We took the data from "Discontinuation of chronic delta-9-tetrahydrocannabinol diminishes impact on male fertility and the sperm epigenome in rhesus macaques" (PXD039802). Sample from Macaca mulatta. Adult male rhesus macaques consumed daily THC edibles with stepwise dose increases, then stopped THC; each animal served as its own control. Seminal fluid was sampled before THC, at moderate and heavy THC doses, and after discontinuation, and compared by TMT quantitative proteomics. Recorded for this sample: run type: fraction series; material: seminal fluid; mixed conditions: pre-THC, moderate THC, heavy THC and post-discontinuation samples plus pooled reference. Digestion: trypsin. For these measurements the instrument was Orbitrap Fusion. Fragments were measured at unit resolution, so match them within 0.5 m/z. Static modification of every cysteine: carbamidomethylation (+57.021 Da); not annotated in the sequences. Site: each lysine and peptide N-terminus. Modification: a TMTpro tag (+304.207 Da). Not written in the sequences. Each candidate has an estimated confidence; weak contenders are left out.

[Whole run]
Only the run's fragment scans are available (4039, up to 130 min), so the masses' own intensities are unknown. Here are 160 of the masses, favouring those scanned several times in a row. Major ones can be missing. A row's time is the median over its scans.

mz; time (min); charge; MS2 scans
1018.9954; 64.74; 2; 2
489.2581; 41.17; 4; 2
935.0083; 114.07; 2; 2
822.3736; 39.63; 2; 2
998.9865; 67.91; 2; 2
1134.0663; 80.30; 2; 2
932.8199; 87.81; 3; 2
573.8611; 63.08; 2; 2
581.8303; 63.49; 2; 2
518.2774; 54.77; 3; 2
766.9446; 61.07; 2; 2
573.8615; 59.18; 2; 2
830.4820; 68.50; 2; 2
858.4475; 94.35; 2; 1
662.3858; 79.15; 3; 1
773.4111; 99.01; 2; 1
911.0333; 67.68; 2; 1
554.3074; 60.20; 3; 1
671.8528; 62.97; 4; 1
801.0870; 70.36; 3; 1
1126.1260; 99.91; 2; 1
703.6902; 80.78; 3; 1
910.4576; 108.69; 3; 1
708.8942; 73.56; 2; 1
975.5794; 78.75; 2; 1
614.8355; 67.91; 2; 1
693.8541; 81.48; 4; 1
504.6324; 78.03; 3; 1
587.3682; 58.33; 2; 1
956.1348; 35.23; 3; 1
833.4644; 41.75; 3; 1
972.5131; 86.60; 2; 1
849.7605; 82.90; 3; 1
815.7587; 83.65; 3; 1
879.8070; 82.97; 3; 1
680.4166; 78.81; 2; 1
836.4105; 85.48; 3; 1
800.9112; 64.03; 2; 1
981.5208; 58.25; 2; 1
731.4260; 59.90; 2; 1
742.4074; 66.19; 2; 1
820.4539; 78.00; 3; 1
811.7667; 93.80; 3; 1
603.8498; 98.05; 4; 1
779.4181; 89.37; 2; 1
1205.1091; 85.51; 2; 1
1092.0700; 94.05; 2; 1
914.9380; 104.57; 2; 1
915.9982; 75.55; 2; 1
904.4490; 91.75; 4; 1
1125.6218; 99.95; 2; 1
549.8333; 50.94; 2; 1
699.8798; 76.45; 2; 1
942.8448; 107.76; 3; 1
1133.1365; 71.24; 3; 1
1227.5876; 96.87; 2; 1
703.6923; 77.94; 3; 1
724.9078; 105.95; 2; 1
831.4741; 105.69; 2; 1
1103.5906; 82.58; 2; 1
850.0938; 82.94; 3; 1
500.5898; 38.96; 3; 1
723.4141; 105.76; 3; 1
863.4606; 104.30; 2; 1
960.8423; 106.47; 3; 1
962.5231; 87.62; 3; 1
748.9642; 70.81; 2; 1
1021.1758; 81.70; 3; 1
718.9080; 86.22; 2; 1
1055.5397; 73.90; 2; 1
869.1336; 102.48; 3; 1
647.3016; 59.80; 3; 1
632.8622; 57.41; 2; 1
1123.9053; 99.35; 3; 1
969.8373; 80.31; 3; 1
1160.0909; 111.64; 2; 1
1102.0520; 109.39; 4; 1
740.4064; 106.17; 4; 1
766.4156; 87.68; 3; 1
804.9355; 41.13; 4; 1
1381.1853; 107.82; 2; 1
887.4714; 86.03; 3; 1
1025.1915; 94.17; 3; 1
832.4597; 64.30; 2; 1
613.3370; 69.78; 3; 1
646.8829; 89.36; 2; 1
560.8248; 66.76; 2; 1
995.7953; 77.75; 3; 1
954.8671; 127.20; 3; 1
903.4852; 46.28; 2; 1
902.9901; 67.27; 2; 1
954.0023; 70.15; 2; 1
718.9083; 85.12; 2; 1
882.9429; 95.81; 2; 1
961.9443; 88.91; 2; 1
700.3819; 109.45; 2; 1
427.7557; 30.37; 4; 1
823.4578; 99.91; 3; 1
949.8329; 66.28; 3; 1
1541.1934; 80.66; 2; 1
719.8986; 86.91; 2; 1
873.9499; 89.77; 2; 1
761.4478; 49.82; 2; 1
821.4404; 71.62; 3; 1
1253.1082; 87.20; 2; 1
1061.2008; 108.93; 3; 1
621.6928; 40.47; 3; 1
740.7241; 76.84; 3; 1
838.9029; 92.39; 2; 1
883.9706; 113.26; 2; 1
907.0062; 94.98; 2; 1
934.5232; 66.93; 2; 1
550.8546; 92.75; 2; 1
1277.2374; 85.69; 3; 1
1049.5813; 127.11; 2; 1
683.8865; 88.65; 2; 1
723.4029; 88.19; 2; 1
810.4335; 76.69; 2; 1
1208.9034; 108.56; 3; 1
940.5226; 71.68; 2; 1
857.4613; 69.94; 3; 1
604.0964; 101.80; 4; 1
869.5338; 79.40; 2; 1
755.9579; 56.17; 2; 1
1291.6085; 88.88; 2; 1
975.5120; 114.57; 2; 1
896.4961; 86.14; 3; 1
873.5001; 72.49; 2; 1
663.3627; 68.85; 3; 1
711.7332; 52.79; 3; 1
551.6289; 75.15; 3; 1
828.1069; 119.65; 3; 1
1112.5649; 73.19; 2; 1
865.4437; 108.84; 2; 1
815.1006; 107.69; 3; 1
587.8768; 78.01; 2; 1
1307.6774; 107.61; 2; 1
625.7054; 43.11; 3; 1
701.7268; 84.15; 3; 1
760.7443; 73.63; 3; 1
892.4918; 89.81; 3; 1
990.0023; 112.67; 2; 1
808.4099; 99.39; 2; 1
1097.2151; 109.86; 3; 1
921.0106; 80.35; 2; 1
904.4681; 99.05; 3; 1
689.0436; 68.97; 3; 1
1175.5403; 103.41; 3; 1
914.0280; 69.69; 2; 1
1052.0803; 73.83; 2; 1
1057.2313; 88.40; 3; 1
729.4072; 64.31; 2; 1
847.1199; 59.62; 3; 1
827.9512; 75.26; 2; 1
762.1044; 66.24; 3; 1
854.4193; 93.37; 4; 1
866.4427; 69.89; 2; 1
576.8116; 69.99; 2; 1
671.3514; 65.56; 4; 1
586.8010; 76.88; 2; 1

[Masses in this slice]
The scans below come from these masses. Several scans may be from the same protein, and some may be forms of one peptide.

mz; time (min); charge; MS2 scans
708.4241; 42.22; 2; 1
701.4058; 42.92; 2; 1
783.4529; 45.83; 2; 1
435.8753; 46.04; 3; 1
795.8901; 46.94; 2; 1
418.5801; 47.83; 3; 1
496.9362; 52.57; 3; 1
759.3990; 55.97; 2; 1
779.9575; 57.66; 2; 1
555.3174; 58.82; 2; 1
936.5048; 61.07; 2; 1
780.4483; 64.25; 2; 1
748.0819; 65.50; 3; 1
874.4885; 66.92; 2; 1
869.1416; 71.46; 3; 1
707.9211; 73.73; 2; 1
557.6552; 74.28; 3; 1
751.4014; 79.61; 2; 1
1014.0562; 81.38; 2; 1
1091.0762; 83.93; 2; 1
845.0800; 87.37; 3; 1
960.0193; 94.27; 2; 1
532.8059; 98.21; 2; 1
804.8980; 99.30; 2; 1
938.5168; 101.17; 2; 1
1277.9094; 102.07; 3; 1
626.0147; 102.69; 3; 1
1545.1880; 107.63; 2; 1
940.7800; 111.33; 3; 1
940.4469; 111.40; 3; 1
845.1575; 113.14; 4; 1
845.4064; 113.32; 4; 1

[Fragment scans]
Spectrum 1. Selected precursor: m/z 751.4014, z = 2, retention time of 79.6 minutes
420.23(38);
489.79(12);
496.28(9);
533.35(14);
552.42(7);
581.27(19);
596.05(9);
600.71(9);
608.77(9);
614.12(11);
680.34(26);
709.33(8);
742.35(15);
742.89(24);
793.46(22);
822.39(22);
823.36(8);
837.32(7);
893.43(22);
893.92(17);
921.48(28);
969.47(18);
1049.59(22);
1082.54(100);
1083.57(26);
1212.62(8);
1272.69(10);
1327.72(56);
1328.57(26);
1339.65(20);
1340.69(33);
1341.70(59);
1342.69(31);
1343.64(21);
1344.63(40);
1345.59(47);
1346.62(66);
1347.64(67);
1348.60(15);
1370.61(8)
Fragment assignments: 581.27 -> y5+, 709.33 -> y6+ +Q, 822.39 -> y7+ +L, 969.47 -> y8+ +F, 1082.54 -> y9+ +L, 420.23 -> b1+ +D, 533.35 -> b2+ +L, 680.34 -> b3+ +F, 793.46 -> b4+ +L, 921.48 -> b5+ +Q, 1049.59 -> b7+ +GA, 1212.62 -> b8+ +Y, 1327.72 -> b9+ +D, 742.35 -> p-H2O++, 823.36 -> y7+ 13C, 1083.57 -> y9+ 13C, 1328.57 -> b9+ 13C
Candidate peptides:
1. DLFLQGAYDR (confidence 99%)

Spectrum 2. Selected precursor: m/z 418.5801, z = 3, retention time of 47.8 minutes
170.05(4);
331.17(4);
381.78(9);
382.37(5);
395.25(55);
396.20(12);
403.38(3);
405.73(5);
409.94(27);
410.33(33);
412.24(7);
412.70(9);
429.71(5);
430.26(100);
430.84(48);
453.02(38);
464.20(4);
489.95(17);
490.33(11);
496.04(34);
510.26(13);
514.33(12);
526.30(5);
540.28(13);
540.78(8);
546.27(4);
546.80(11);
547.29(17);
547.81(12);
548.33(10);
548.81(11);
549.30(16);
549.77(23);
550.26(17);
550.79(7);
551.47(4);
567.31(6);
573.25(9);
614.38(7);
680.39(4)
Fragment assignments: 395.25 -> y3+ +GYR, 510.26 -> y4+ +D, 680.39 -> y6+ +GL, 430.26 -> b5++, 540.28 -> b7++ +GY, 614.38 -> b3-NH3+, 546.27 -> a2+, 412.70 -> p-H2O+++, 396.20 -> y3+ 13C
Candidate peptides:
1. RLGLDGYR (confidence 98%)

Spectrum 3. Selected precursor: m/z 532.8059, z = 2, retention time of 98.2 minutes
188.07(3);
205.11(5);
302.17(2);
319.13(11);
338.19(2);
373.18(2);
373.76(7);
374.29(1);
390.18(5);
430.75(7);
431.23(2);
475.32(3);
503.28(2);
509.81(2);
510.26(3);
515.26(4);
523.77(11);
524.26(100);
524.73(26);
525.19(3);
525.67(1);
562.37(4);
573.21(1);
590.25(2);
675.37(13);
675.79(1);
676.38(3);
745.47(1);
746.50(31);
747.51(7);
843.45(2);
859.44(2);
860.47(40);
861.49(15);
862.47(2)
Fragment assignments: 205.11 -> y1+ +W, 319.13 -> y2+ +N, 390.18 -> y3+ +A, 590.25 -> y5+ +SL, 475.32 -> b2+ +GI, 562.37 -> b3+ +S, 675.37 -> b4+ +L, 746.50 -> b5+ +A, 860.47 -> b6+ +N, 188.07 -> y1-NH3+, 302.17 -> y2-NH3+, 843.45 -> b6-NH3+, 524.26 -> p-H2O++, 524.73 -> p-NH3++, 747.51 -> b5+ 13C, 861.49 -> b6+ 13C
Candidate peptides:
1. GISLANW (confidence 99%)

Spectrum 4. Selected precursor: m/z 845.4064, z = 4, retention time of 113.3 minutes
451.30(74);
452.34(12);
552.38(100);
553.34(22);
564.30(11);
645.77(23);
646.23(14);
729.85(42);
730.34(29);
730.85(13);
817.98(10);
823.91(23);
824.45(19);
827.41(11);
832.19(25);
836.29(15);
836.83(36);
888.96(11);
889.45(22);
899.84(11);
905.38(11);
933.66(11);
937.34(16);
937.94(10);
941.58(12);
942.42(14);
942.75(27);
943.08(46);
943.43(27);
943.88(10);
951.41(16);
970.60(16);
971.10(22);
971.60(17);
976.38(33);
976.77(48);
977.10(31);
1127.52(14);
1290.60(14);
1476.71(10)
Fragment assignments: 451.30 -> y1+ +K, 552.38 -> y2+ +T, 951.41 -> y13++, 941.58 -> b6+, 1127.52 -> b7+ +W, 564.30 -> b7++, 1290.60 -> b8+ +Y, 1476.71 -> b10+ +SV, 888.96 -> b12++ +NW, 942.42 -> y13-H2O++, 452.34 -> y1+ 13C, 553.34 -> y2+ 13C
Candidate peptides:
1. STYLGDWYSVNWM[Oxidation]EDSDVEDLTK at M+1 (confidence 90%)

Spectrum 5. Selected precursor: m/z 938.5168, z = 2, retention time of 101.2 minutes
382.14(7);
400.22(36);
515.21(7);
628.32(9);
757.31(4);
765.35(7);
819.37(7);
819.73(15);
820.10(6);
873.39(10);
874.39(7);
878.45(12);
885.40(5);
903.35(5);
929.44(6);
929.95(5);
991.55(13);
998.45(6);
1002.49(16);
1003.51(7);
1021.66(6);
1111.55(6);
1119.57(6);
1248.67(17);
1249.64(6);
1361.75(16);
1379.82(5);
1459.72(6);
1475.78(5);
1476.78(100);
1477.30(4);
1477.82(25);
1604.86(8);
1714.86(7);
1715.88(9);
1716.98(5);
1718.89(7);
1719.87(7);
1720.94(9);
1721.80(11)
Fragment assignments: 400.22 -> y3+ +QPR, 515.21 -> y4+ +N[Deamidated], 628.32 -> y5+ +L, 757.31 -> y6+ +E, 885.40 -> y7+ +Q, 998.45 -> y8+ +L, 1111.55 -> y9+ +L, 765.35 -> b4+, 878.45 -> b5+ +L, 991.55 -> b6+ +L, 1119.57 -> b7+ +Q, 1248.67 -> b8+ +E, 1361.75 -> b9+ +L, 1476.78 -> b10+ +N[Deamidated], 1604.86 -> b11+ +Q, 382.14 -> y3-H2O+, 1459.72 -> b10-NH3+, 929.44 -> p-H2O++, 1249.64 -> b8+ 13C
Candidate peptides:
1. GFQQLLQELN[Deamidated]QPR (confidence 99%)

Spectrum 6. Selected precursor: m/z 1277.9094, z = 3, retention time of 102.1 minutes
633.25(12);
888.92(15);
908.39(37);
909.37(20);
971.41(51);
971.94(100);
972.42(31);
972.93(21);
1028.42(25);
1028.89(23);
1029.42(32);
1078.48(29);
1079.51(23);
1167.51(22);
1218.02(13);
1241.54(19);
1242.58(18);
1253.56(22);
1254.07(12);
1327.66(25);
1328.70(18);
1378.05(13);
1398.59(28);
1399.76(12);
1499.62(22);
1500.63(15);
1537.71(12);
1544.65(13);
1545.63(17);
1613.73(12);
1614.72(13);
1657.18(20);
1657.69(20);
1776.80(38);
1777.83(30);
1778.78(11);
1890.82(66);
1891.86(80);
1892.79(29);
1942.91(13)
Fragment assignments: 633.25 -> y5+, 908.39 -> y7+ +FQ, 1078.48 -> y9+ +GI, 1241.54 -> y10+ +Y, 1544.65 -> y13+ +STD, 971.41 -> y17++, 1028.42 -> y18++ +N, 1218.02 -> y21++ +TNY, 1327.66 -> b8+, 1398.59 -> b9+ +A, 1499.62 -> b10+ +T, 1613.73 -> b11+ +N, 1776.80 -> b12+ +Y, 888.92 -> b12++, 1890.82 -> b13+ +N, 1378.05 -> b21++, 1657.18 -> b26++, 909.37 -> y7+ 13C, 1079.51 -> y9+ 13C, 1242.58 -> y10+ 13C, 1328.70 -> b8+ 13C, 1399.76 -> b9+ 13C, 1500.63 -> b10+ 13C, 1614.72 -> b11+ 13C, 1777.83 -> b12+ 13C, 1891.86 -> b13+ 13C
Candidate peptides:
1. WESNYNTQATNYNPGDQSTDYGIFQINSHY (confidence 90%)

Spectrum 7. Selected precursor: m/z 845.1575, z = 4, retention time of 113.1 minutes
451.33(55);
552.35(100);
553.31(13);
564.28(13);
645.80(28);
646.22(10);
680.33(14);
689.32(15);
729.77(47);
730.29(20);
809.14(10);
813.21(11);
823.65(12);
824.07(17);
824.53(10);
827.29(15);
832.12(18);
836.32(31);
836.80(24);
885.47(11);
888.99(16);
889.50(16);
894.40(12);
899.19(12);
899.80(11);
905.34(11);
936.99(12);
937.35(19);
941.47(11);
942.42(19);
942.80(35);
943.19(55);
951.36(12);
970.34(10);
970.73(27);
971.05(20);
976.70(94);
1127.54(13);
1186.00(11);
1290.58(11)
Fragment assignments: 451.33 -> y1+ +K, 552.35 -> y2+ +T, 894.40 -> y12++, 951.36 -> y13++ +N, 941.47 -> b6+, 1127.54 -> b7+ +W, 1290.58 -> b8+ +Y, 888.99 -> b12++, 1186.00 -> b17++, 885.47 -> y12-H2O++, 553.31 -> y2+ 13C
Candidate peptides:
1. STYLGDWYSVNWM[Oxidation]EDSDVEDLTK (confidence 90%)

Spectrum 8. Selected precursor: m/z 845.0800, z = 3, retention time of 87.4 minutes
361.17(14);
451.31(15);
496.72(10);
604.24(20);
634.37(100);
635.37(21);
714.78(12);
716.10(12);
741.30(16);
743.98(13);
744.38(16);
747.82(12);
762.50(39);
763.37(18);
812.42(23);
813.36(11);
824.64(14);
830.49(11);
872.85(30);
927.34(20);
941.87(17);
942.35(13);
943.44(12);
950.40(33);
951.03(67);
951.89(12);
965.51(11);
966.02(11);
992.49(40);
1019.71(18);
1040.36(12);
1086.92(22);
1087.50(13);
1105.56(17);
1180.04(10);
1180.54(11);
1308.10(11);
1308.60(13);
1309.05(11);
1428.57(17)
Fragment assignments: 361.17 -> y2+ +WR, 604.24 -> y4+ +NE, 741.30 -> y5+ +H, 812.42 -> y6+ +A, 927.34 -> y7+ +D, 1040.36 -> y8+ +L, 1428.57 -> y11+ +NNC, 714.78 -> y11++, 950.40 -> y15++, 634.37 -> b3+ +ITD, 992.49 -> b6+ +PNF, 496.72 -> b6++, 1105.56 -> b7+ +I, 747.82 -> b10++ +NNC, 965.51 -> b14++, 1086.92 -> b16++ +NE, 1180.54 -> b17++ +W, 762.50 -> y12-H2O++, 941.87 -> y15-NH3++ or y15-H2O++, 635.37 -> b3+ 13C, 813.36 -> y6+ 13C
Candidate peptides:
1. ITDPNFINNCLDAHNEWR (confidence 99%)

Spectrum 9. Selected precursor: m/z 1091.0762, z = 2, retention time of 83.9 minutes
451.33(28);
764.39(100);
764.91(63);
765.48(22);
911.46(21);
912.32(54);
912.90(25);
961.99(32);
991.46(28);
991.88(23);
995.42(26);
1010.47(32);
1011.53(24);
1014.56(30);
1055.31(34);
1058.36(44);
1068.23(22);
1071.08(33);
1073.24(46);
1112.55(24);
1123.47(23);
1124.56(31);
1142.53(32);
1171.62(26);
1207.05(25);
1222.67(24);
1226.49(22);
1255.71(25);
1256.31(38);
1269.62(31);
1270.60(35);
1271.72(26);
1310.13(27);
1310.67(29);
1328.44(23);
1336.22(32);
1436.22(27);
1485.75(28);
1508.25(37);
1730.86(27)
Fragment assignments: 911.46 -> y5+, 1010.47 -> y6+ +V, 1123.47 -> y7+ +L, 1222.67 -> y8+ +V, 1269.62 -> b9+, 1485.75 -> b11+ +SE, 451.33 -> y1+ or a2+, 1011.53 -> y6+ 13C
Candidate peptides:
1. SSFATCVLVSEEDK at M+1 (confidence 90%)

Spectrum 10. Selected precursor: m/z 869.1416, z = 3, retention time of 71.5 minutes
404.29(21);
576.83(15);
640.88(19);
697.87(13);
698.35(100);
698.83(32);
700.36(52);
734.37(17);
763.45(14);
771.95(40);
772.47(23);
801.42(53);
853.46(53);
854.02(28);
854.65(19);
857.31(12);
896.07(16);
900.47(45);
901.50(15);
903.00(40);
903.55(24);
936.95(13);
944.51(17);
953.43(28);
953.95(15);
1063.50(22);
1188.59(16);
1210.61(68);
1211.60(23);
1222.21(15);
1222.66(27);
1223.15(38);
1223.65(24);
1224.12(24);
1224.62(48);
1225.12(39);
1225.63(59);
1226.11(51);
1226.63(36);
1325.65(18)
Fragment assignments: 700.36 -> y6+, 801.42 -> y7+ +T, 900.47 -> y8+ +V, 1063.50 -> y9+ +Y, 1210.61 -> y10+ +F, 1325.65 -> y11+ +D, 576.83 -> b5++, 640.88 -> b6++ +Q, 698.35 -> b7++ +D, 771.95 -> b8++ +F, 853.46 -> b9++ +Y, 903.00 -> b10++ +V, 953.43 -> b11++ +T, 944.51 -> b11-H2O++, 901.50 -> y8+ 13C, 1211.60 -> y10+ 13C
Candidate peptides:
1. KGTQEQDFYVTPETVVR (confidence 99%)

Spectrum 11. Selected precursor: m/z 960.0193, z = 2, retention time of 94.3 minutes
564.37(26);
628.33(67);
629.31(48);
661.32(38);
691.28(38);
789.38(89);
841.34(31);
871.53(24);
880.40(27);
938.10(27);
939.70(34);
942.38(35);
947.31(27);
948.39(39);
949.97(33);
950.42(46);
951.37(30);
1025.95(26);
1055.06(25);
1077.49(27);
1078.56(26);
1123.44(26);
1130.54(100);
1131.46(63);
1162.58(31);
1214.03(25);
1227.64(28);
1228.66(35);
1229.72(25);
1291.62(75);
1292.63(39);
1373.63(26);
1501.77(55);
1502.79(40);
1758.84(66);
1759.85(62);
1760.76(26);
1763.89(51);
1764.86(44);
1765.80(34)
Fragment assignments: 628.33 -> y5+, 1130.54 -> y9+, 1501.77 -> y12+ +ENQ, 661.32 -> b3+ +LEN, 789.38 -> b4+ +Q, 1162.58 -> b7+ +PYI, 1291.62 -> b8+ +E, 1131.46 -> y9+ 13C, 1292.63 -> b8+ 13C, 1502.79 -> y12+ 13C
Candidate peptides:
1. LENQPYIEGPWLR (confidence 90%)

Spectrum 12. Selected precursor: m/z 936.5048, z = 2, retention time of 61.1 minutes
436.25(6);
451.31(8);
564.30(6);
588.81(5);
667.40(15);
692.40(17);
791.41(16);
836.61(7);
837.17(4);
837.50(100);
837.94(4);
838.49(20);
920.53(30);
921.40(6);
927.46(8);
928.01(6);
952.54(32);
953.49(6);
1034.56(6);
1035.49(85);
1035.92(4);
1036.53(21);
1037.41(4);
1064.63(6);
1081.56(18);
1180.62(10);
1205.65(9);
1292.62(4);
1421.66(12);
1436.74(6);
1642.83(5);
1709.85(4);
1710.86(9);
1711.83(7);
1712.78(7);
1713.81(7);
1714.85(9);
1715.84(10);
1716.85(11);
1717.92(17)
Fragment assignments: 451.31 -> y1+ +K, 667.40 -> y3+ +SE, 837.50 -> y5+ +GL, 952.54 -> y6+ +N[Deamidated], 1081.56 -> y7+ +E, 1180.62 -> y8+ +V, 1436.74 -> y10+ +QQ, 436.25 -> b1+ +M, 564.30 -> b2+ +Q, 692.40 -> b3+ +Q, 791.41 -> b4+ +V, 920.53 -> b5+ +E, 1035.49 -> b6+ +N[Deamidated], 1205.65 -> b8+ +GL, 1292.62 -> b9+ +S, 1421.66 -> b10+ +E, 927.46 -> p-H2O++, 921.40 -> b5+ 13C, 953.49 -> y6+ 13C
Candidate peptides:
1. MQQVEN[Deamidated]GLSEK (confidence 95%)

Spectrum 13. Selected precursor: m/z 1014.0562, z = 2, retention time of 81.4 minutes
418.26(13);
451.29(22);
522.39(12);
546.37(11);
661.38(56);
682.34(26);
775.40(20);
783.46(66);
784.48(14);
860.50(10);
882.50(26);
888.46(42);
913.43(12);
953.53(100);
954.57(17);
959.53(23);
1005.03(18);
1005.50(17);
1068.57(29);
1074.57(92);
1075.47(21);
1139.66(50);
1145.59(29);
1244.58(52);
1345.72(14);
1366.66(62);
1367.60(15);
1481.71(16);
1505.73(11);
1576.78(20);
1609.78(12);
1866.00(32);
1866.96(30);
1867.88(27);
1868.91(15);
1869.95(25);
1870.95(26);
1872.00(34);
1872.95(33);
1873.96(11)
Fragment assignments: 451.29 -> y1+ +K, 522.39 -> y2+ +A, 682.34 -> y3+ +C, 783.46 -> y4+ +T, 882.50 -> y5+ +V, 953.53 -> y6+ +A, 1068.57 -> y7+ +D, 1139.66 -> y8+ +A, 1366.66 -> y10+ +NI, 1481.71 -> y11+ +D, 1609.78 -> y12+ +Q, 418.26 -> b1+ +L, 546.37 -> b2+ +Q, 661.38 -> b3+ +D, 775.40 -> b4+ +N, 888.46 -> b5+ +I, 959.53 -> b6+ +A, 1074.57 -> b7+ +D, 1145.59 -> b8+ +A, 1244.58 -> b9+ +V, 1345.72 -> b10+ +T, 1505.73 -> b11+ +C, 1576.78 -> b12+ +A, 860.50 -> a5+, 1005.03 -> p-H2O++, 784.48 -> y4+ 13C, 954.57 -> y6+ 13C, 1075.47 -> b7+ 13C, 1367.60 -> y10+ 13C
Candidate peptides:
1. LQDNIADAVTCAK (confidence 99%)

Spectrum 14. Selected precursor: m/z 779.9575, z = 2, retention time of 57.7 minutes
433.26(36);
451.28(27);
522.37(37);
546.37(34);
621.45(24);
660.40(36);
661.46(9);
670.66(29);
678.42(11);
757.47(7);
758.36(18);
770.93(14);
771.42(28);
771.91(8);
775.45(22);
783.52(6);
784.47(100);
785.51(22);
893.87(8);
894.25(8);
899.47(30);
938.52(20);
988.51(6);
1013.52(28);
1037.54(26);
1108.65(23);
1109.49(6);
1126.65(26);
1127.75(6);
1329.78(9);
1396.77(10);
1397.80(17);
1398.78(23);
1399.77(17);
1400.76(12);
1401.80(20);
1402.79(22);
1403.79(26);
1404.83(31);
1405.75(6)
Fragment assignments: 451.28 -> y1+ +K, 522.37 -> y2+ +A, 621.45 -> y3+ +V, 784.47 -> y4+ +Y, 899.47 -> y5+ +D, 1013.52 -> y6+ +N, 1126.65 -> y7+ +I, 433.26 -> b1+ +Q, 546.37 -> b2+ +I, 660.40 -> b3+ +N, 775.45 -> b4+ +D, 938.52 -> b5+ +Y, 1037.54 -> b6+ +V, 757.47 -> b4-H2O+, 758.36 -> b4-NH3+, 1108.65 -> b7+ or y7-H2O+, 770.93 -> p-H2O++, 661.46 -> b3+ 13C, 785.51 -> y4+ 13C, 1127.75 -> y7+ 13C
Candidate peptides:
1. QINDYVAK (confidence 99%)

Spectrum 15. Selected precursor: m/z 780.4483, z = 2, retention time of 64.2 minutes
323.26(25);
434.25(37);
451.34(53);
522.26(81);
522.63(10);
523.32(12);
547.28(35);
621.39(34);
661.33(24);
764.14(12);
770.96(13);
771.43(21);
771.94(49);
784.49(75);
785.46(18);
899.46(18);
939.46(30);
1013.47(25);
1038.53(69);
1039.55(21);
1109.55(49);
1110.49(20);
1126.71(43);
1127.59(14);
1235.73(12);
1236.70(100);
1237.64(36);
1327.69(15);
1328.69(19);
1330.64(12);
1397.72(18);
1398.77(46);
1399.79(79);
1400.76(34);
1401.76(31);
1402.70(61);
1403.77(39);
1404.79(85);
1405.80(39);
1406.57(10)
Against scan 14, this peptide measures about 0.98 Da heavier. The peaks in common include scan 14's y1+, y2+, y3+, y4+, y5+, y6+ and y7+.
Fragment assignments: 451.34 -> y1+ +K, 522.26 -> y2+ +A, 621.39 -> y3+ +V, 784.49 -> y4+ +Y, 899.46 -> y5+ +D, 1013.47 -> y6+ +N, 1126.71 -> y7+ +I, 434.25 -> b1+ +Q[Deamidated], 547.28 -> b2+ +I, 661.33 -> b3+ +N, 939.46 -> b5+ +DY, 1038.53 -> b6+ +V, 1109.55 -> b7+ +A, 771.43 -> p-H2O++, 785.46 -> y4+ 13C, 1039.55 -> b6+ 13C, 1110.49 -> b7+ 13C, 1127.59 -> y7+ 13C
Candidate peptides:
1. Q[Deamidated]INDYVAK (confidence 99%)

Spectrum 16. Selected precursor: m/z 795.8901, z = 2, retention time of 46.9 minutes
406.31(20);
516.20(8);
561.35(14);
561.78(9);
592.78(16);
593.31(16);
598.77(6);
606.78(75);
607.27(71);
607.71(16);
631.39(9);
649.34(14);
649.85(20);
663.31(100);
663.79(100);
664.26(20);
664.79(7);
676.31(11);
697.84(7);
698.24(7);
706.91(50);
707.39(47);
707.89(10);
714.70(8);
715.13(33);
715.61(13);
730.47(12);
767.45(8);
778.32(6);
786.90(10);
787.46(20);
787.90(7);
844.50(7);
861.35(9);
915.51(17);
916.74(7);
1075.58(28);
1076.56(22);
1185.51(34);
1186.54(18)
Fragment assignments: 516.20 -> y4+, 676.31 -> y5+ +C, 861.35 -> y7+ +NA, 1185.51 -> y11+, 593.31 -> y11++, 406.31 -> b1+ +T, 631.39 -> b4+ +PGA, 730.47 -> b5+ +V, 844.50 -> b6+ +N, 915.51 -> b7+ +A, 1075.58 -> b8+ +C, 606.78 -> b9++ +H, 663.31 -> b10++ +I, 706.91 -> b11++ +S, 697.84 -> b11-H2O++, 786.90 -> p-H2O++, 1076.56 -> b8+ 13C, 1186.54 -> y11+ 13C
Candidate peptides:
1. TPGAVNACHISC (confidence 99%)

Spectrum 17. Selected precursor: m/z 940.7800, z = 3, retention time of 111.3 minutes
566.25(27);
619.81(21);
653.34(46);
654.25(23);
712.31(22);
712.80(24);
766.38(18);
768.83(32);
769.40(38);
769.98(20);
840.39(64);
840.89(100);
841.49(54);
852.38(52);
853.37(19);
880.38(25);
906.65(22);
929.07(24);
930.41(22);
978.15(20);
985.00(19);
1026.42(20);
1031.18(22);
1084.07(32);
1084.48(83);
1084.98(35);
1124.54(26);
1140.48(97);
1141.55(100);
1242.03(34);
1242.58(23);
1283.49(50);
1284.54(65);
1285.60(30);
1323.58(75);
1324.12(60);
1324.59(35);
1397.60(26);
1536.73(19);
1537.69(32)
Fragment assignments: 566.25 -> y4+, 653.34 -> y5+ +S, 766.38 -> y6+ +L, 880.38 -> y7+ +N, 1283.49 -> y10+ +CDQ, 840.39 -> y13++ +PWI, 985.00 -> y16++ +SSN[Deamidated], 852.38 -> b5+, 1026.42 -> b7+ +SS, 1141.55 -> b8+ +N[Deamidated], 619.81 -> b9++ +P, 712.80 -> b10++ +W, 1537.69 -> b11+ +I, 769.40 -> b11++, 1084.48 -> b16++, 1242.03 -> b19++ +SDL, 1323.58 -> b20++ +Y, 1124.54 -> b8-NH3+, 654.25 -> y5+ 13C, 853.37 -> b5+ 13C
Candidate peptides:
1. DGFDISSN[Deamidated]PWICDQNLSDLYR (confidence 40%)
2. DGFDISSNPWICDQ[Deamidated]NLSDLYR (confidence 35%)
3. DGFDISSNPWICDQN[Deamidated]LSDLYR (confidence 10%)

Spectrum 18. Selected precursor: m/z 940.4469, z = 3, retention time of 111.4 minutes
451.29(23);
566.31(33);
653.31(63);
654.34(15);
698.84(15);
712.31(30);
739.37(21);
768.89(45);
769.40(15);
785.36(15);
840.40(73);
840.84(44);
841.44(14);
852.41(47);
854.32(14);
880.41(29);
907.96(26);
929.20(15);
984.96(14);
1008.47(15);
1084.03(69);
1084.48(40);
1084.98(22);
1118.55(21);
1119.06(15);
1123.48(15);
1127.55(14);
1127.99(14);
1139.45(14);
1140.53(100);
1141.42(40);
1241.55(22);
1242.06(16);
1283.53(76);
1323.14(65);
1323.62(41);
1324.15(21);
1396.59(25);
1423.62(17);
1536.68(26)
Fragment assignments: 451.29 -> y3+ +LYR, 566.31 -> y4+ +D, 653.31 -> y5+ +S, 880.41 -> y7+ +NL, 1008.47 -> y8+ +Q, 1123.48 -> y9+ +D, 1283.53 -> y10+ +C, 1396.59 -> y11+ +I, 698.84 -> y11++, 840.40 -> y13++ +PW, 739.37 -> b4+, 852.41 -> b5+ +I, 1140.53 -> b8+ +SSN, 1423.62 -> b10+ +PW, 712.31 -> b10++, 1536.68 -> b11+ +I, 768.89 -> b11++, 1084.03 -> b16++, 1127.55 -> b17++ +S, 1241.55 -> b19++ +DL, 1323.14 -> b20++ +Y, 1118.55 -> b17-H2O++, 654.34 -> y5+ 13C, 1141.42 -> b8+ 13C
Candidate peptides:
1. DGFDISSNPWICDQNLSDLYR (confidence 99%)

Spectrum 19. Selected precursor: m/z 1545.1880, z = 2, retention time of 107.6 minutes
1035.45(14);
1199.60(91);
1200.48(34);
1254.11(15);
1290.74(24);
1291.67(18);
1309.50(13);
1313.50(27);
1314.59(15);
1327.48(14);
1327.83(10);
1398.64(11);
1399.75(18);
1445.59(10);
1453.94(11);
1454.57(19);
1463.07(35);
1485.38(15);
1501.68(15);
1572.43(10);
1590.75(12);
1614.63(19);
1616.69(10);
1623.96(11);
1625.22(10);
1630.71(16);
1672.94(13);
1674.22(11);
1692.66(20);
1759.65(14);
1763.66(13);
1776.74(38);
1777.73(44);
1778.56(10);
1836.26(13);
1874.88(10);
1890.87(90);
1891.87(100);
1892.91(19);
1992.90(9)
Relative to scan 6, the neutral mass is about 742.34 Da lighter. The peaks in common include scan 6's b8+, b9+ and b12+.
Fragment assignments: 1313.50 -> y12+, 1590.75 -> y14+ +NY, 1890.87 -> y17+ +QAT, 1327.48 -> b8+, 1398.64 -> b9+ +A, 1776.74 -> b12+ +TNY, 1309.50 -> b8-H2O+, 1199.60 -> y11+ or b7+, 1314.59 -> y12+ 13C, 1777.73 -> b12+ 13C, 1891.87 -> y17+ 13C
Candidate peptides:
1. WESNYNTQATNYNPGDQSTDYGIF (confidence 90%)

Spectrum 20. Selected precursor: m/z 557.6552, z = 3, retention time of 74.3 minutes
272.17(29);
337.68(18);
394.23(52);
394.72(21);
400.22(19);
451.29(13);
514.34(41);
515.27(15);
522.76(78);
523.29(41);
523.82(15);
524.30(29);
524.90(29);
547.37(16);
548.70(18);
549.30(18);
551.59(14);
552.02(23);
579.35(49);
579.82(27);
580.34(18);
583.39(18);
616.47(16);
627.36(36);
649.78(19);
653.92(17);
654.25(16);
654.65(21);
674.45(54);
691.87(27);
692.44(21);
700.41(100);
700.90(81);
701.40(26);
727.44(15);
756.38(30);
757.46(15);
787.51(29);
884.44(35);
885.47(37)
Fragment assignments: 272.17 -> y2+ +PR, 400.22 -> y3+ +Q, 514.34 -> y4+ +N, 627.36 -> y5+ +L, 756.38 -> y6+ +E, 884.44 -> y7+ +Q, 674.45 -> b3+ +QQL, 787.51 -> b4+ +L, 522.76 -> b6++ +QE, 579.35 -> b7++ +L, 700.41 -> b9++ +NQ, 515.27 -> y4+ 13C, 757.46 -> y6+ 13C
Candidate peptides:
1. QQLLQELNQPR (confidence 99%)

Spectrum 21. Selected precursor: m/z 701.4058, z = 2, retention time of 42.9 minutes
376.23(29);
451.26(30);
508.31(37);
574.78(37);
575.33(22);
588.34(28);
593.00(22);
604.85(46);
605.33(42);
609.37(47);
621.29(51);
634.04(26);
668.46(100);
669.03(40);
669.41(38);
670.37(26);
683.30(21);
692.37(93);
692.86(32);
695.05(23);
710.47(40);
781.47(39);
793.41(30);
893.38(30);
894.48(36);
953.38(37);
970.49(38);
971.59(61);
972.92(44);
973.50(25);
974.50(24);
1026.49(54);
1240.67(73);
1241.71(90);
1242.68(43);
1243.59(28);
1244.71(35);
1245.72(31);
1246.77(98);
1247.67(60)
Fragment assignments: 451.26 -> y1+ +K, 508.31 -> y2+ +G, 609.37 -> y3+ +T, 710.47 -> y4+ +T, 781.47 -> y5+ +A, 1026.49 -> y8+ +GGM, 376.23 -> b1+ +A, 621.29 -> b4+ +GGM, 793.41 -> b6+ +AT, 894.48 -> b7+ +T
Candidate peptides:
1. AGGMATTGK (confidence 99%)

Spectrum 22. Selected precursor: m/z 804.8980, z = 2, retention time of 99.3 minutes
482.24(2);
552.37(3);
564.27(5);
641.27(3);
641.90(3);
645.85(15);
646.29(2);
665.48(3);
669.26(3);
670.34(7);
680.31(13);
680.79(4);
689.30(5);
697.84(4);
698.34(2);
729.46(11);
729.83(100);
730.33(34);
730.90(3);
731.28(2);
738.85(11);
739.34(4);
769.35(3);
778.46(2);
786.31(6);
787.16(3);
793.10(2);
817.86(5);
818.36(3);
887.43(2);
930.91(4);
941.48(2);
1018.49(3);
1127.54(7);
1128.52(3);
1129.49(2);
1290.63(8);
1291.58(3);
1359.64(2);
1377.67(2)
Against scan 7, this peptide measures about 1768.82 Da lighter. Shared peaks include scan 7's b6+, b7+ and b8+.
Fragment assignments: 482.24 -> y4+, 769.35 -> b4+, 941.48 -> b6+ +GD, 1127.54 -> b7+ +W, 1290.63 -> b8+ +Y, 1377.67 -> b9+ +S, 1359.64 -> b9-H2O+, 1128.52 -> b7+ 13C, 1291.58 -> b8+ 13C
Candidate peptides:
1. STYLGDWYSVN (confidence 90%)

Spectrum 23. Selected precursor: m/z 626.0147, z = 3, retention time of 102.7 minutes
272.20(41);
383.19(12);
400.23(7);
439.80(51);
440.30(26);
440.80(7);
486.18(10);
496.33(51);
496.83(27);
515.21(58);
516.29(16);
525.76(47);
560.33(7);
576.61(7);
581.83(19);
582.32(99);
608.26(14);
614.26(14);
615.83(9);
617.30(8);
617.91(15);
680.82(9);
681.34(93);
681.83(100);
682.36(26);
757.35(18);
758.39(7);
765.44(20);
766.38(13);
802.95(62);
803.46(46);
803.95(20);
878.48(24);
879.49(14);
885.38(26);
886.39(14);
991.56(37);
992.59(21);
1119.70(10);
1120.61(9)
The same neutral mass as scan 5, in a different charge state, but 2 min later. Recurring here: scan 5's b4+, b5+, b6+, b7+, y3+, y4+, y6+ and y7+.
Fragment assignments: 272.20 -> y2+ +PR, 400.23 -> y3+ +Q, 515.21 -> y4+ +N[Deamidated], 757.35 -> y6+ +EL, 885.38 -> y7+ +Q, 765.44 -> b4+, 878.48 -> b5+ +L, 439.80 -> b5++, 991.56 -> b6+ +L, 496.33 -> b6++, 1119.70 -> b7+ +Q, 560.33 -> b7++, 681.83 -> b9++ +EL, 802.95 -> b11++ +N[Deamidated]Q, 615.83 -> b8-H2O++, 383.19 -> y3-NH3+ or b4++, 516.29 -> y4+ 13C, 766.38 -> b4+ 13C, 879.49 -> b5+ 13C, 886.39 -> y7+ 13C, 992.59 -> b6+ 13C, 1120.61 -> b7+ 13C
Candidate peptides:
1. GFQQLLQELN[Deamidated]QPR (confidence 80%)
2. GFQQLLQELNQ[Deamidated]PR (confidence 15%)

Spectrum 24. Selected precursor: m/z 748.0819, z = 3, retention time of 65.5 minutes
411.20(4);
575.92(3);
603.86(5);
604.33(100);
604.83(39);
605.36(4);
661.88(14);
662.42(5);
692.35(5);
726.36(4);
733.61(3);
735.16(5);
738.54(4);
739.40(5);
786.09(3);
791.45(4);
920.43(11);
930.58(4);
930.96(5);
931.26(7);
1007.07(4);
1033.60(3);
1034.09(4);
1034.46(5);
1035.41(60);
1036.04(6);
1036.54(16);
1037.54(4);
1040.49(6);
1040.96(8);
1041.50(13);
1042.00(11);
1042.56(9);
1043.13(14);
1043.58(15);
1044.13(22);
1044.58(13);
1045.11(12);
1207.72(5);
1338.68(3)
Compared with scan 12, this peptide measures about 370.23 Da heavier. The peaks in common include scan 12's b3+, b4+, b5+ and b6+. Moved by the same mass: scan 12's y5+ to 1207.72 (y8+ here).
Fragment assignments: 411.20 -> y4++, 575.92 -> y7++ +LSE, 1207.72 -> y8+ +G, 604.33 -> y8++, 661.88 -> y9++ +N[Deamidated], 726.36 -> y10++ +E, 692.35 -> b3+ +MQQ, 791.45 -> b4+ +V, 920.43 -> b5+ +E, 1035.41 -> b6+ +N[Deamidated], 1034.46 -> b13++
Candidate peptides:
1. MQQVEN[Deamidated]GLSEKTLR (confidence 99%)

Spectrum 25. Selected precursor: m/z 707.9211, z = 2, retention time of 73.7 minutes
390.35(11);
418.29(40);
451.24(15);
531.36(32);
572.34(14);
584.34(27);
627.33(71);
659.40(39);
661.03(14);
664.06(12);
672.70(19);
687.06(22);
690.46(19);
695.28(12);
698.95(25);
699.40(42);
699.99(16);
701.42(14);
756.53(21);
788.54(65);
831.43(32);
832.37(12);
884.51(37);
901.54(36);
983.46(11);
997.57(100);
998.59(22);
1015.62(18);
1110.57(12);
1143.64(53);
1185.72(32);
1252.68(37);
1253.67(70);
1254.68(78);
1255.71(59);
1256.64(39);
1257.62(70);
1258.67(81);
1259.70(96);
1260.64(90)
Compared with scan 20, this peptide measures about 256.12 Da lighter. Shared peaks include that scan's y5+, y6+ and y7+. Shifted by that mass: scan 20's b3+ to 418.29 (b1+ here), b4+ to 531.36 (b2+ here).
Fragment assignments: 627.33 -> y5+, 756.53 -> y6+ +E, 884.51 -> y7+ +Q, 997.57 -> y8+ +L, 418.29 -> b1+ +L, 531.36 -> b2+ +L, 659.40 -> b3+ +Q, 788.54 -> b4+ +E, 901.54 -> b5+ +L, 1015.62 -> b6+ +N, 1143.64 -> b7+ +Q, 390.35 -> a1+, 698.95 -> p-H2O++
Candidate peptides:
1. LLQELNQPR (confidence 99%)

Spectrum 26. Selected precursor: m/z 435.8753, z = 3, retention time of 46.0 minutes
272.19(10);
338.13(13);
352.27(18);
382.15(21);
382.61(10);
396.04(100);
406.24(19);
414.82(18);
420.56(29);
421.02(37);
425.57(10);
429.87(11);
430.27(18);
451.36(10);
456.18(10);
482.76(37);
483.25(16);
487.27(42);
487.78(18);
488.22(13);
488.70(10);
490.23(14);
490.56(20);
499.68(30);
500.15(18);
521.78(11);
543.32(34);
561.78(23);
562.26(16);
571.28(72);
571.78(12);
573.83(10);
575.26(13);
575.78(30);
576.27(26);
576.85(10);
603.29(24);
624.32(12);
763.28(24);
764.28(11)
Fragment assignments: 456.18 -> y3+ +NWH, 603.29 -> y4+ +F, 763.28 -> y5+ +C, 382.15 -> y5++, 406.24 -> b1+ +T, 543.32 -> b2+ +H, 272.19 -> b2++, 352.27 -> b3++ +C, 482.76 -> b5++ +FN, 575.78 -> b6++ +W, 764.28 -> y5+ 13C
Candidate peptides:
1. THCFNWH (confidence 99%)

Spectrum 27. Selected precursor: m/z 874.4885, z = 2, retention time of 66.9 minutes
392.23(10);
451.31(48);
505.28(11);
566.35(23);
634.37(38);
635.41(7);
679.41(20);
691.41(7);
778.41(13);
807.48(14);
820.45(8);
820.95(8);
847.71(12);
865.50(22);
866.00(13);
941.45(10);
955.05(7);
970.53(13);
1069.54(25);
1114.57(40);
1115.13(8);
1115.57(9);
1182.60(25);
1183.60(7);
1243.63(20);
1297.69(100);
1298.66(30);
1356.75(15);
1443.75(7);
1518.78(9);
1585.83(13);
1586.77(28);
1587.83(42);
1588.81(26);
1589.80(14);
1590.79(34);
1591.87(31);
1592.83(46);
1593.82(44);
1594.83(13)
Fragment assignments: 451.31 -> y1+ +K, 566.35 -> y2+ +D, 679.41 -> y3+ +L, 807.48 -> y4+ +Q, 970.53 -> y5+ +Y, 1114.57 -> y7+ +GS, 1243.63 -> y8+ +E, 1356.75 -> y9+ +I, 392.23 -> b1+ +S, 505.28 -> b2+ +I, 634.37 -> b3+ +E, 691.41 -> b4+ +G, 778.41 -> b5+ +S, 941.45 -> b6+ +Y, 1069.54 -> b7+ +Q, 1182.60 -> b8+ +L, 1297.69 -> b9+ +D, 865.50 -> p-H2O++, 635.41 -> b3+ 13C, 1183.60 -> b8+ 13C, 1298.66 -> b9+ 13C
Candidate peptides:
1. SIEGSYQLDK (confidence 99%)

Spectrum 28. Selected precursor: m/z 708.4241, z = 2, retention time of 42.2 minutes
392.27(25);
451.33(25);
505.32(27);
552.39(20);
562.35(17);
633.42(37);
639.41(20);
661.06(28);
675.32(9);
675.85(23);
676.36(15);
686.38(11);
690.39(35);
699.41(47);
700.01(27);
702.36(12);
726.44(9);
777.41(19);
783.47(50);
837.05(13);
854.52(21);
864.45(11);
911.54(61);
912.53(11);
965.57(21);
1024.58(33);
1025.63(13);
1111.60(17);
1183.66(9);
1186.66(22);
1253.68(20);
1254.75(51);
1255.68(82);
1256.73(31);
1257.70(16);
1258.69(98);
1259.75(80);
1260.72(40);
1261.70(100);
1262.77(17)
Fragment assignments: 451.33 -> y1+ +K, 552.39 -> y2+ +T, 639.41 -> y3+ +S, 726.44 -> y4+ +S, 783.47 -> y5+ +G, 854.52 -> y6+ +A, 911.54 -> y7+ +G, 1024.58 -> y8+ +L, 392.27 -> b1+ +S, 505.32 -> b2+ +L, 562.35 -> b3+ +G, 633.42 -> b4+ +A, 690.39 -> b5+ +G, 777.41 -> b6+ +S, 864.45 -> b7+ +S, 965.57 -> b8+ +T, 699.41 -> p-H2O++, 912.53 -> y7+ 13C, 1025.63 -> y8+ 13C
Candidate peptides:
1. SLGAGSSTK (confidence 99%)

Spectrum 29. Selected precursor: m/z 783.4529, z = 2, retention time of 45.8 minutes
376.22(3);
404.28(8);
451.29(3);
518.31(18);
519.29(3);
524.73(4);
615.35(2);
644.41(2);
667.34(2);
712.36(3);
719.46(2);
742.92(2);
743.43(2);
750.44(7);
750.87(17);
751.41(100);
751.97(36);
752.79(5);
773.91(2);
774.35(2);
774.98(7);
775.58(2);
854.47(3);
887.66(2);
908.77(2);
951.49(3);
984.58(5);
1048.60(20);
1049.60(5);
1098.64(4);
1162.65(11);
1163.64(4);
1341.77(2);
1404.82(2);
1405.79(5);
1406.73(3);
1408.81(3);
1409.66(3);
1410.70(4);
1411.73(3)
Fragment assignments: 451.29 -> y1+ +K, 1048.60 -> y7+, 524.73 -> y7++, 1162.65 -> y8+ +N, 404.28 -> b1+ +V, 518.31 -> b2+ +N, 615.35 -> b3+ +P, 1098.64 -> b8-NH3+, 376.22 -> a1+, 774.35 -> p-H2O++, 519.29 -> b2+ 13C, 1049.60 -> y7+ 13C, 1163.64 -> y8+ 13C
Candidate peptides:
1. VNPPAANM[Oxidation]K (confidence 99%)

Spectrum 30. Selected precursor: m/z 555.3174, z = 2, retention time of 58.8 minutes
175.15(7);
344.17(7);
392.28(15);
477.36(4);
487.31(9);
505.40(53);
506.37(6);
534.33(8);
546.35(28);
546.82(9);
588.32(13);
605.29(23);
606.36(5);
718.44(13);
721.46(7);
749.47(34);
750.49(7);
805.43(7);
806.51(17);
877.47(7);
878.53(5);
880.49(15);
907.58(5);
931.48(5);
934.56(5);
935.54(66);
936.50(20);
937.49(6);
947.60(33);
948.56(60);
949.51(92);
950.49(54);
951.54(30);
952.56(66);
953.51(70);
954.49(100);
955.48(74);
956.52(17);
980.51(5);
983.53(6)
Fragment assignments: 175.15 -> y1+ +R, 605.29 -> y5+, 718.44 -> y6+ +L, 392.28 -> b1+ +S, 505.40 -> b2+ +L, 749.47 -> b4+ +PF, 806.51 -> b5+ +G, 935.54 -> b6+ +E, 344.17 -> y3-NH3+, 588.32 -> y5-NH3+, 487.31 -> b2-H2O+, 477.36 -> a2+, 721.46 -> a4+, 907.58 -> a6+, 546.35 -> p-H2O++, 506.37 -> b2+ 13C, 606.36 -> y5+ 13C, 750.49 -> b4+ 13C, 936.50 -> b6+ 13C
Candidate peptides:
1. SLPFGER (confidence 99%)

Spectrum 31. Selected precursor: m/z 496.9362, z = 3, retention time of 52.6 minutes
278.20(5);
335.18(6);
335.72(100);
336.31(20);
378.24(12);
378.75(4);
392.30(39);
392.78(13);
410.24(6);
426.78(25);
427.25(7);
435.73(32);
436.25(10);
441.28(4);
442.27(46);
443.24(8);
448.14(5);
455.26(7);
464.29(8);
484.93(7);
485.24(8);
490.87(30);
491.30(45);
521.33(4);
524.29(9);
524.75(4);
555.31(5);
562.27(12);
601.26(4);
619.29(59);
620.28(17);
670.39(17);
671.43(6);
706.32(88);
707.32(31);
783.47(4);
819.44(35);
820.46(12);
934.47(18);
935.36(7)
Fragment assignments: 448.14 -> y3+ +CLR, 562.27 -> y4+ +N, 619.29 -> y5+ +G, 706.32 -> y6+ +S, 819.44 -> y7+ +L, 410.24 -> y7++, 934.47 -> y8+ +D, 524.29 -> y9++ +L, 442.27 -> b1+ +H, 555.31 -> b2+ +L, 278.20 -> b2++, 670.39 -> b3+ +D, 335.72 -> b3++, 783.47 -> b4+ +L, 392.30 -> b4++, 435.73 -> b5++ +S, 464.29 -> b6++ +G, 521.33 -> b7++ +N, 601.26 -> b8++ +C, 426.78 -> b5-H2O++, 455.26 -> b6-H2O++, 491.30 -> p-H2O+++, 443.24 -> b1+ 13C, 620.28 -> y5+ 13C, 671.43 -> b3+ 13C, 707.32 -> y6+ 13C, 820.46 -> y7+ 13C, 935.36 -> y8+ 13C
Candidate peptides:
1. HLDLSGNCLR (confidence 99%)

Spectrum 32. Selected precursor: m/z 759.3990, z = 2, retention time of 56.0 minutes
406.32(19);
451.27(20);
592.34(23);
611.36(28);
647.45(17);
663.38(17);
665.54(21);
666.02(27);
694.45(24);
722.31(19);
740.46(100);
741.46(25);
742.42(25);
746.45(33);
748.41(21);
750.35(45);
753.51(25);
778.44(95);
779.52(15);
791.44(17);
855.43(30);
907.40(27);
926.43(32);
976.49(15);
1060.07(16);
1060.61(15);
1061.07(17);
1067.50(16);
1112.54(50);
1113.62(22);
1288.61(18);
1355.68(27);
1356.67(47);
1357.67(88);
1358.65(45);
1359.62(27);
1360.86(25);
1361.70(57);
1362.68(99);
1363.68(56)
Fragment assignments: 451.27 -> y1+ +K, 611.36 -> y2+ +C, 740.46 -> y3+ +E, 855.43 -> y4+ +D, 926.43 -> y5+ +A, 1112.54 -> y6+ +W, 406.32 -> b1+ +T, 592.34 -> b2+ +W, 663.38 -> b3+ +A, 778.44 -> b4+ +D, 907.40 -> b5+ +E, 1067.50 -> b6+ +C, 722.31 -> y3-H2O+, 750.35 -> p-H2O++, 741.46 -> y3+ 13C, 779.52 -> b4+ 13C, 1113.62 -> y6+ 13C
Candidate peptides:
1. TWADECK (confidence 99%)

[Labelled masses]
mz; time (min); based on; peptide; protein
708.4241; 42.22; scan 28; SLGAGSSTK; SERPINA5
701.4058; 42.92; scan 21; AGGMATTGK; FBP1
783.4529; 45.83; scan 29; VNPPAANM[Oxidation]K; GLIPR1L1
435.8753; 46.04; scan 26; THCFNWH; LGMN
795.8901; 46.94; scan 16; TPGAVNACHISC; LYZ
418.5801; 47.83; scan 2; RLGLDGYR; LYZ
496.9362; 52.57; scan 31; HLDLSGNCLR; LRG1
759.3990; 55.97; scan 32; TWADECK; GLIPR1L1
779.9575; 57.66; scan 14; QINDYVAK; SERPINA5
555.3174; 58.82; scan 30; SLPFGER; DPP7
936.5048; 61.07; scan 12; MQQVEN[Deamidated]GLSEK; SERPINA5
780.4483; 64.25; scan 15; Q[Deamidated]INDYVAK; SERPINA5
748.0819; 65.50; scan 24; MQQVEN[Deamidated]GLSEKTLR; SERPINA5
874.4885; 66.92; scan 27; SIEGSYQLDK; SERPINA5
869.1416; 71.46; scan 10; KGTQEQDFYVTPETVVR; SERPINA5
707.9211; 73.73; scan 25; LLQELNQPR; SERPINA5
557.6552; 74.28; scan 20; QQLLQELNQPR; SERPINA5
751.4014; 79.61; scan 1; DLFLQGAYDR; DPP7
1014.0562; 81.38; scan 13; LQDNIADAVTCAK; LYZ
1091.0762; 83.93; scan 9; SSFATCVLVSEEDK at M+1; FBP1
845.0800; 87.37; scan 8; ITDPNFINNCLDAHNEWR; GLIPR1L1
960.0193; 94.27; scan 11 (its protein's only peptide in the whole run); LENQPYIEGPWLR; PRSS50 (rests on one peptide)
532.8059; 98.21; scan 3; GISLANW; LYZ
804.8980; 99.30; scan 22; STYLGDWYSVN; LGMN
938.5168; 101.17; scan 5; GFQQLLQELN[Deamidated]QPR; SERPINA5
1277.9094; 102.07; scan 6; WESNYNTQATNYNPGDQSTDYGIFQINSHY; LYZ
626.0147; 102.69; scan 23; GFQQLLQELN[Deamidated]QPR (site uncertain); SERPINA5
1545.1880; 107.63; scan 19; WESNYNTQATNYNPGDQSTDYGIF; LYZ
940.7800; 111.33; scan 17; DGFDISSN[Deamidated]PWICDQNLSDLYR (site uncertain); LRG1
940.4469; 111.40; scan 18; DGFDISSNPWICDQNLSDLYR; LRG1
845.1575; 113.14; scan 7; STYLGDWYSVNWM[Oxidation]EDSDVEDLTK; LGMN
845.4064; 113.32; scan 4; STYLGDWYSVNWM[Oxidation]EDSDVEDLTK at M+1; LGMN

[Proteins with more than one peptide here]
- Scans 1 and 30: 2 peptides of Dipeptidyl peptidase 2 (DPP7, A0A5F7ZIN4). These scans cover residues 113-119 and 229-238 of its 569 residues.
- Scans 2, 3, 6, 13, 16 and 19: 6 peptides of Lysozyme C (LYZ, P30201). These scans cover residues 32-46, 52-81, 88-99 and 103-115 of its 148 residues.
- Scans 4, 7, 22 and 26: 3 peptides of Legumain (LGMN, G7MZ11). These scans cover residues 226-248 and 388-394 of its 433 residues.
- Scans 5, 10, 12, 14, 15, 20, 23, 24, 25, 27 and 28: 9 peptides of Serpin family A member 5 (SERPINA5, A0A5F8AF89). These scans cover residues 183-191, 213-225, 274-281, 319-335, 378-391 and 410-419 of its 1039 residues.
- Scans 8, 29 and 32: 3 peptides of GLIPR1 like 1 (GLIPR1L1, F7BL97). These scans cover residues 26-43, 46-54 and 68-74 of its 240 residues.
- Scans 9 and 21: 2 peptides of Fructose-1,6-bisphosphatase 1 (FBP1, F6YGC3). These scans cover residues 214-227 and 418-426 of its 467 residues.
- Scans 17, 18 and 31: 2 peptides of Leucine rich alpha-2-glycoprotein 1 (LRG1, F7HCV8). These scans cover residues 204-213 and 328-348 of its 383 residues.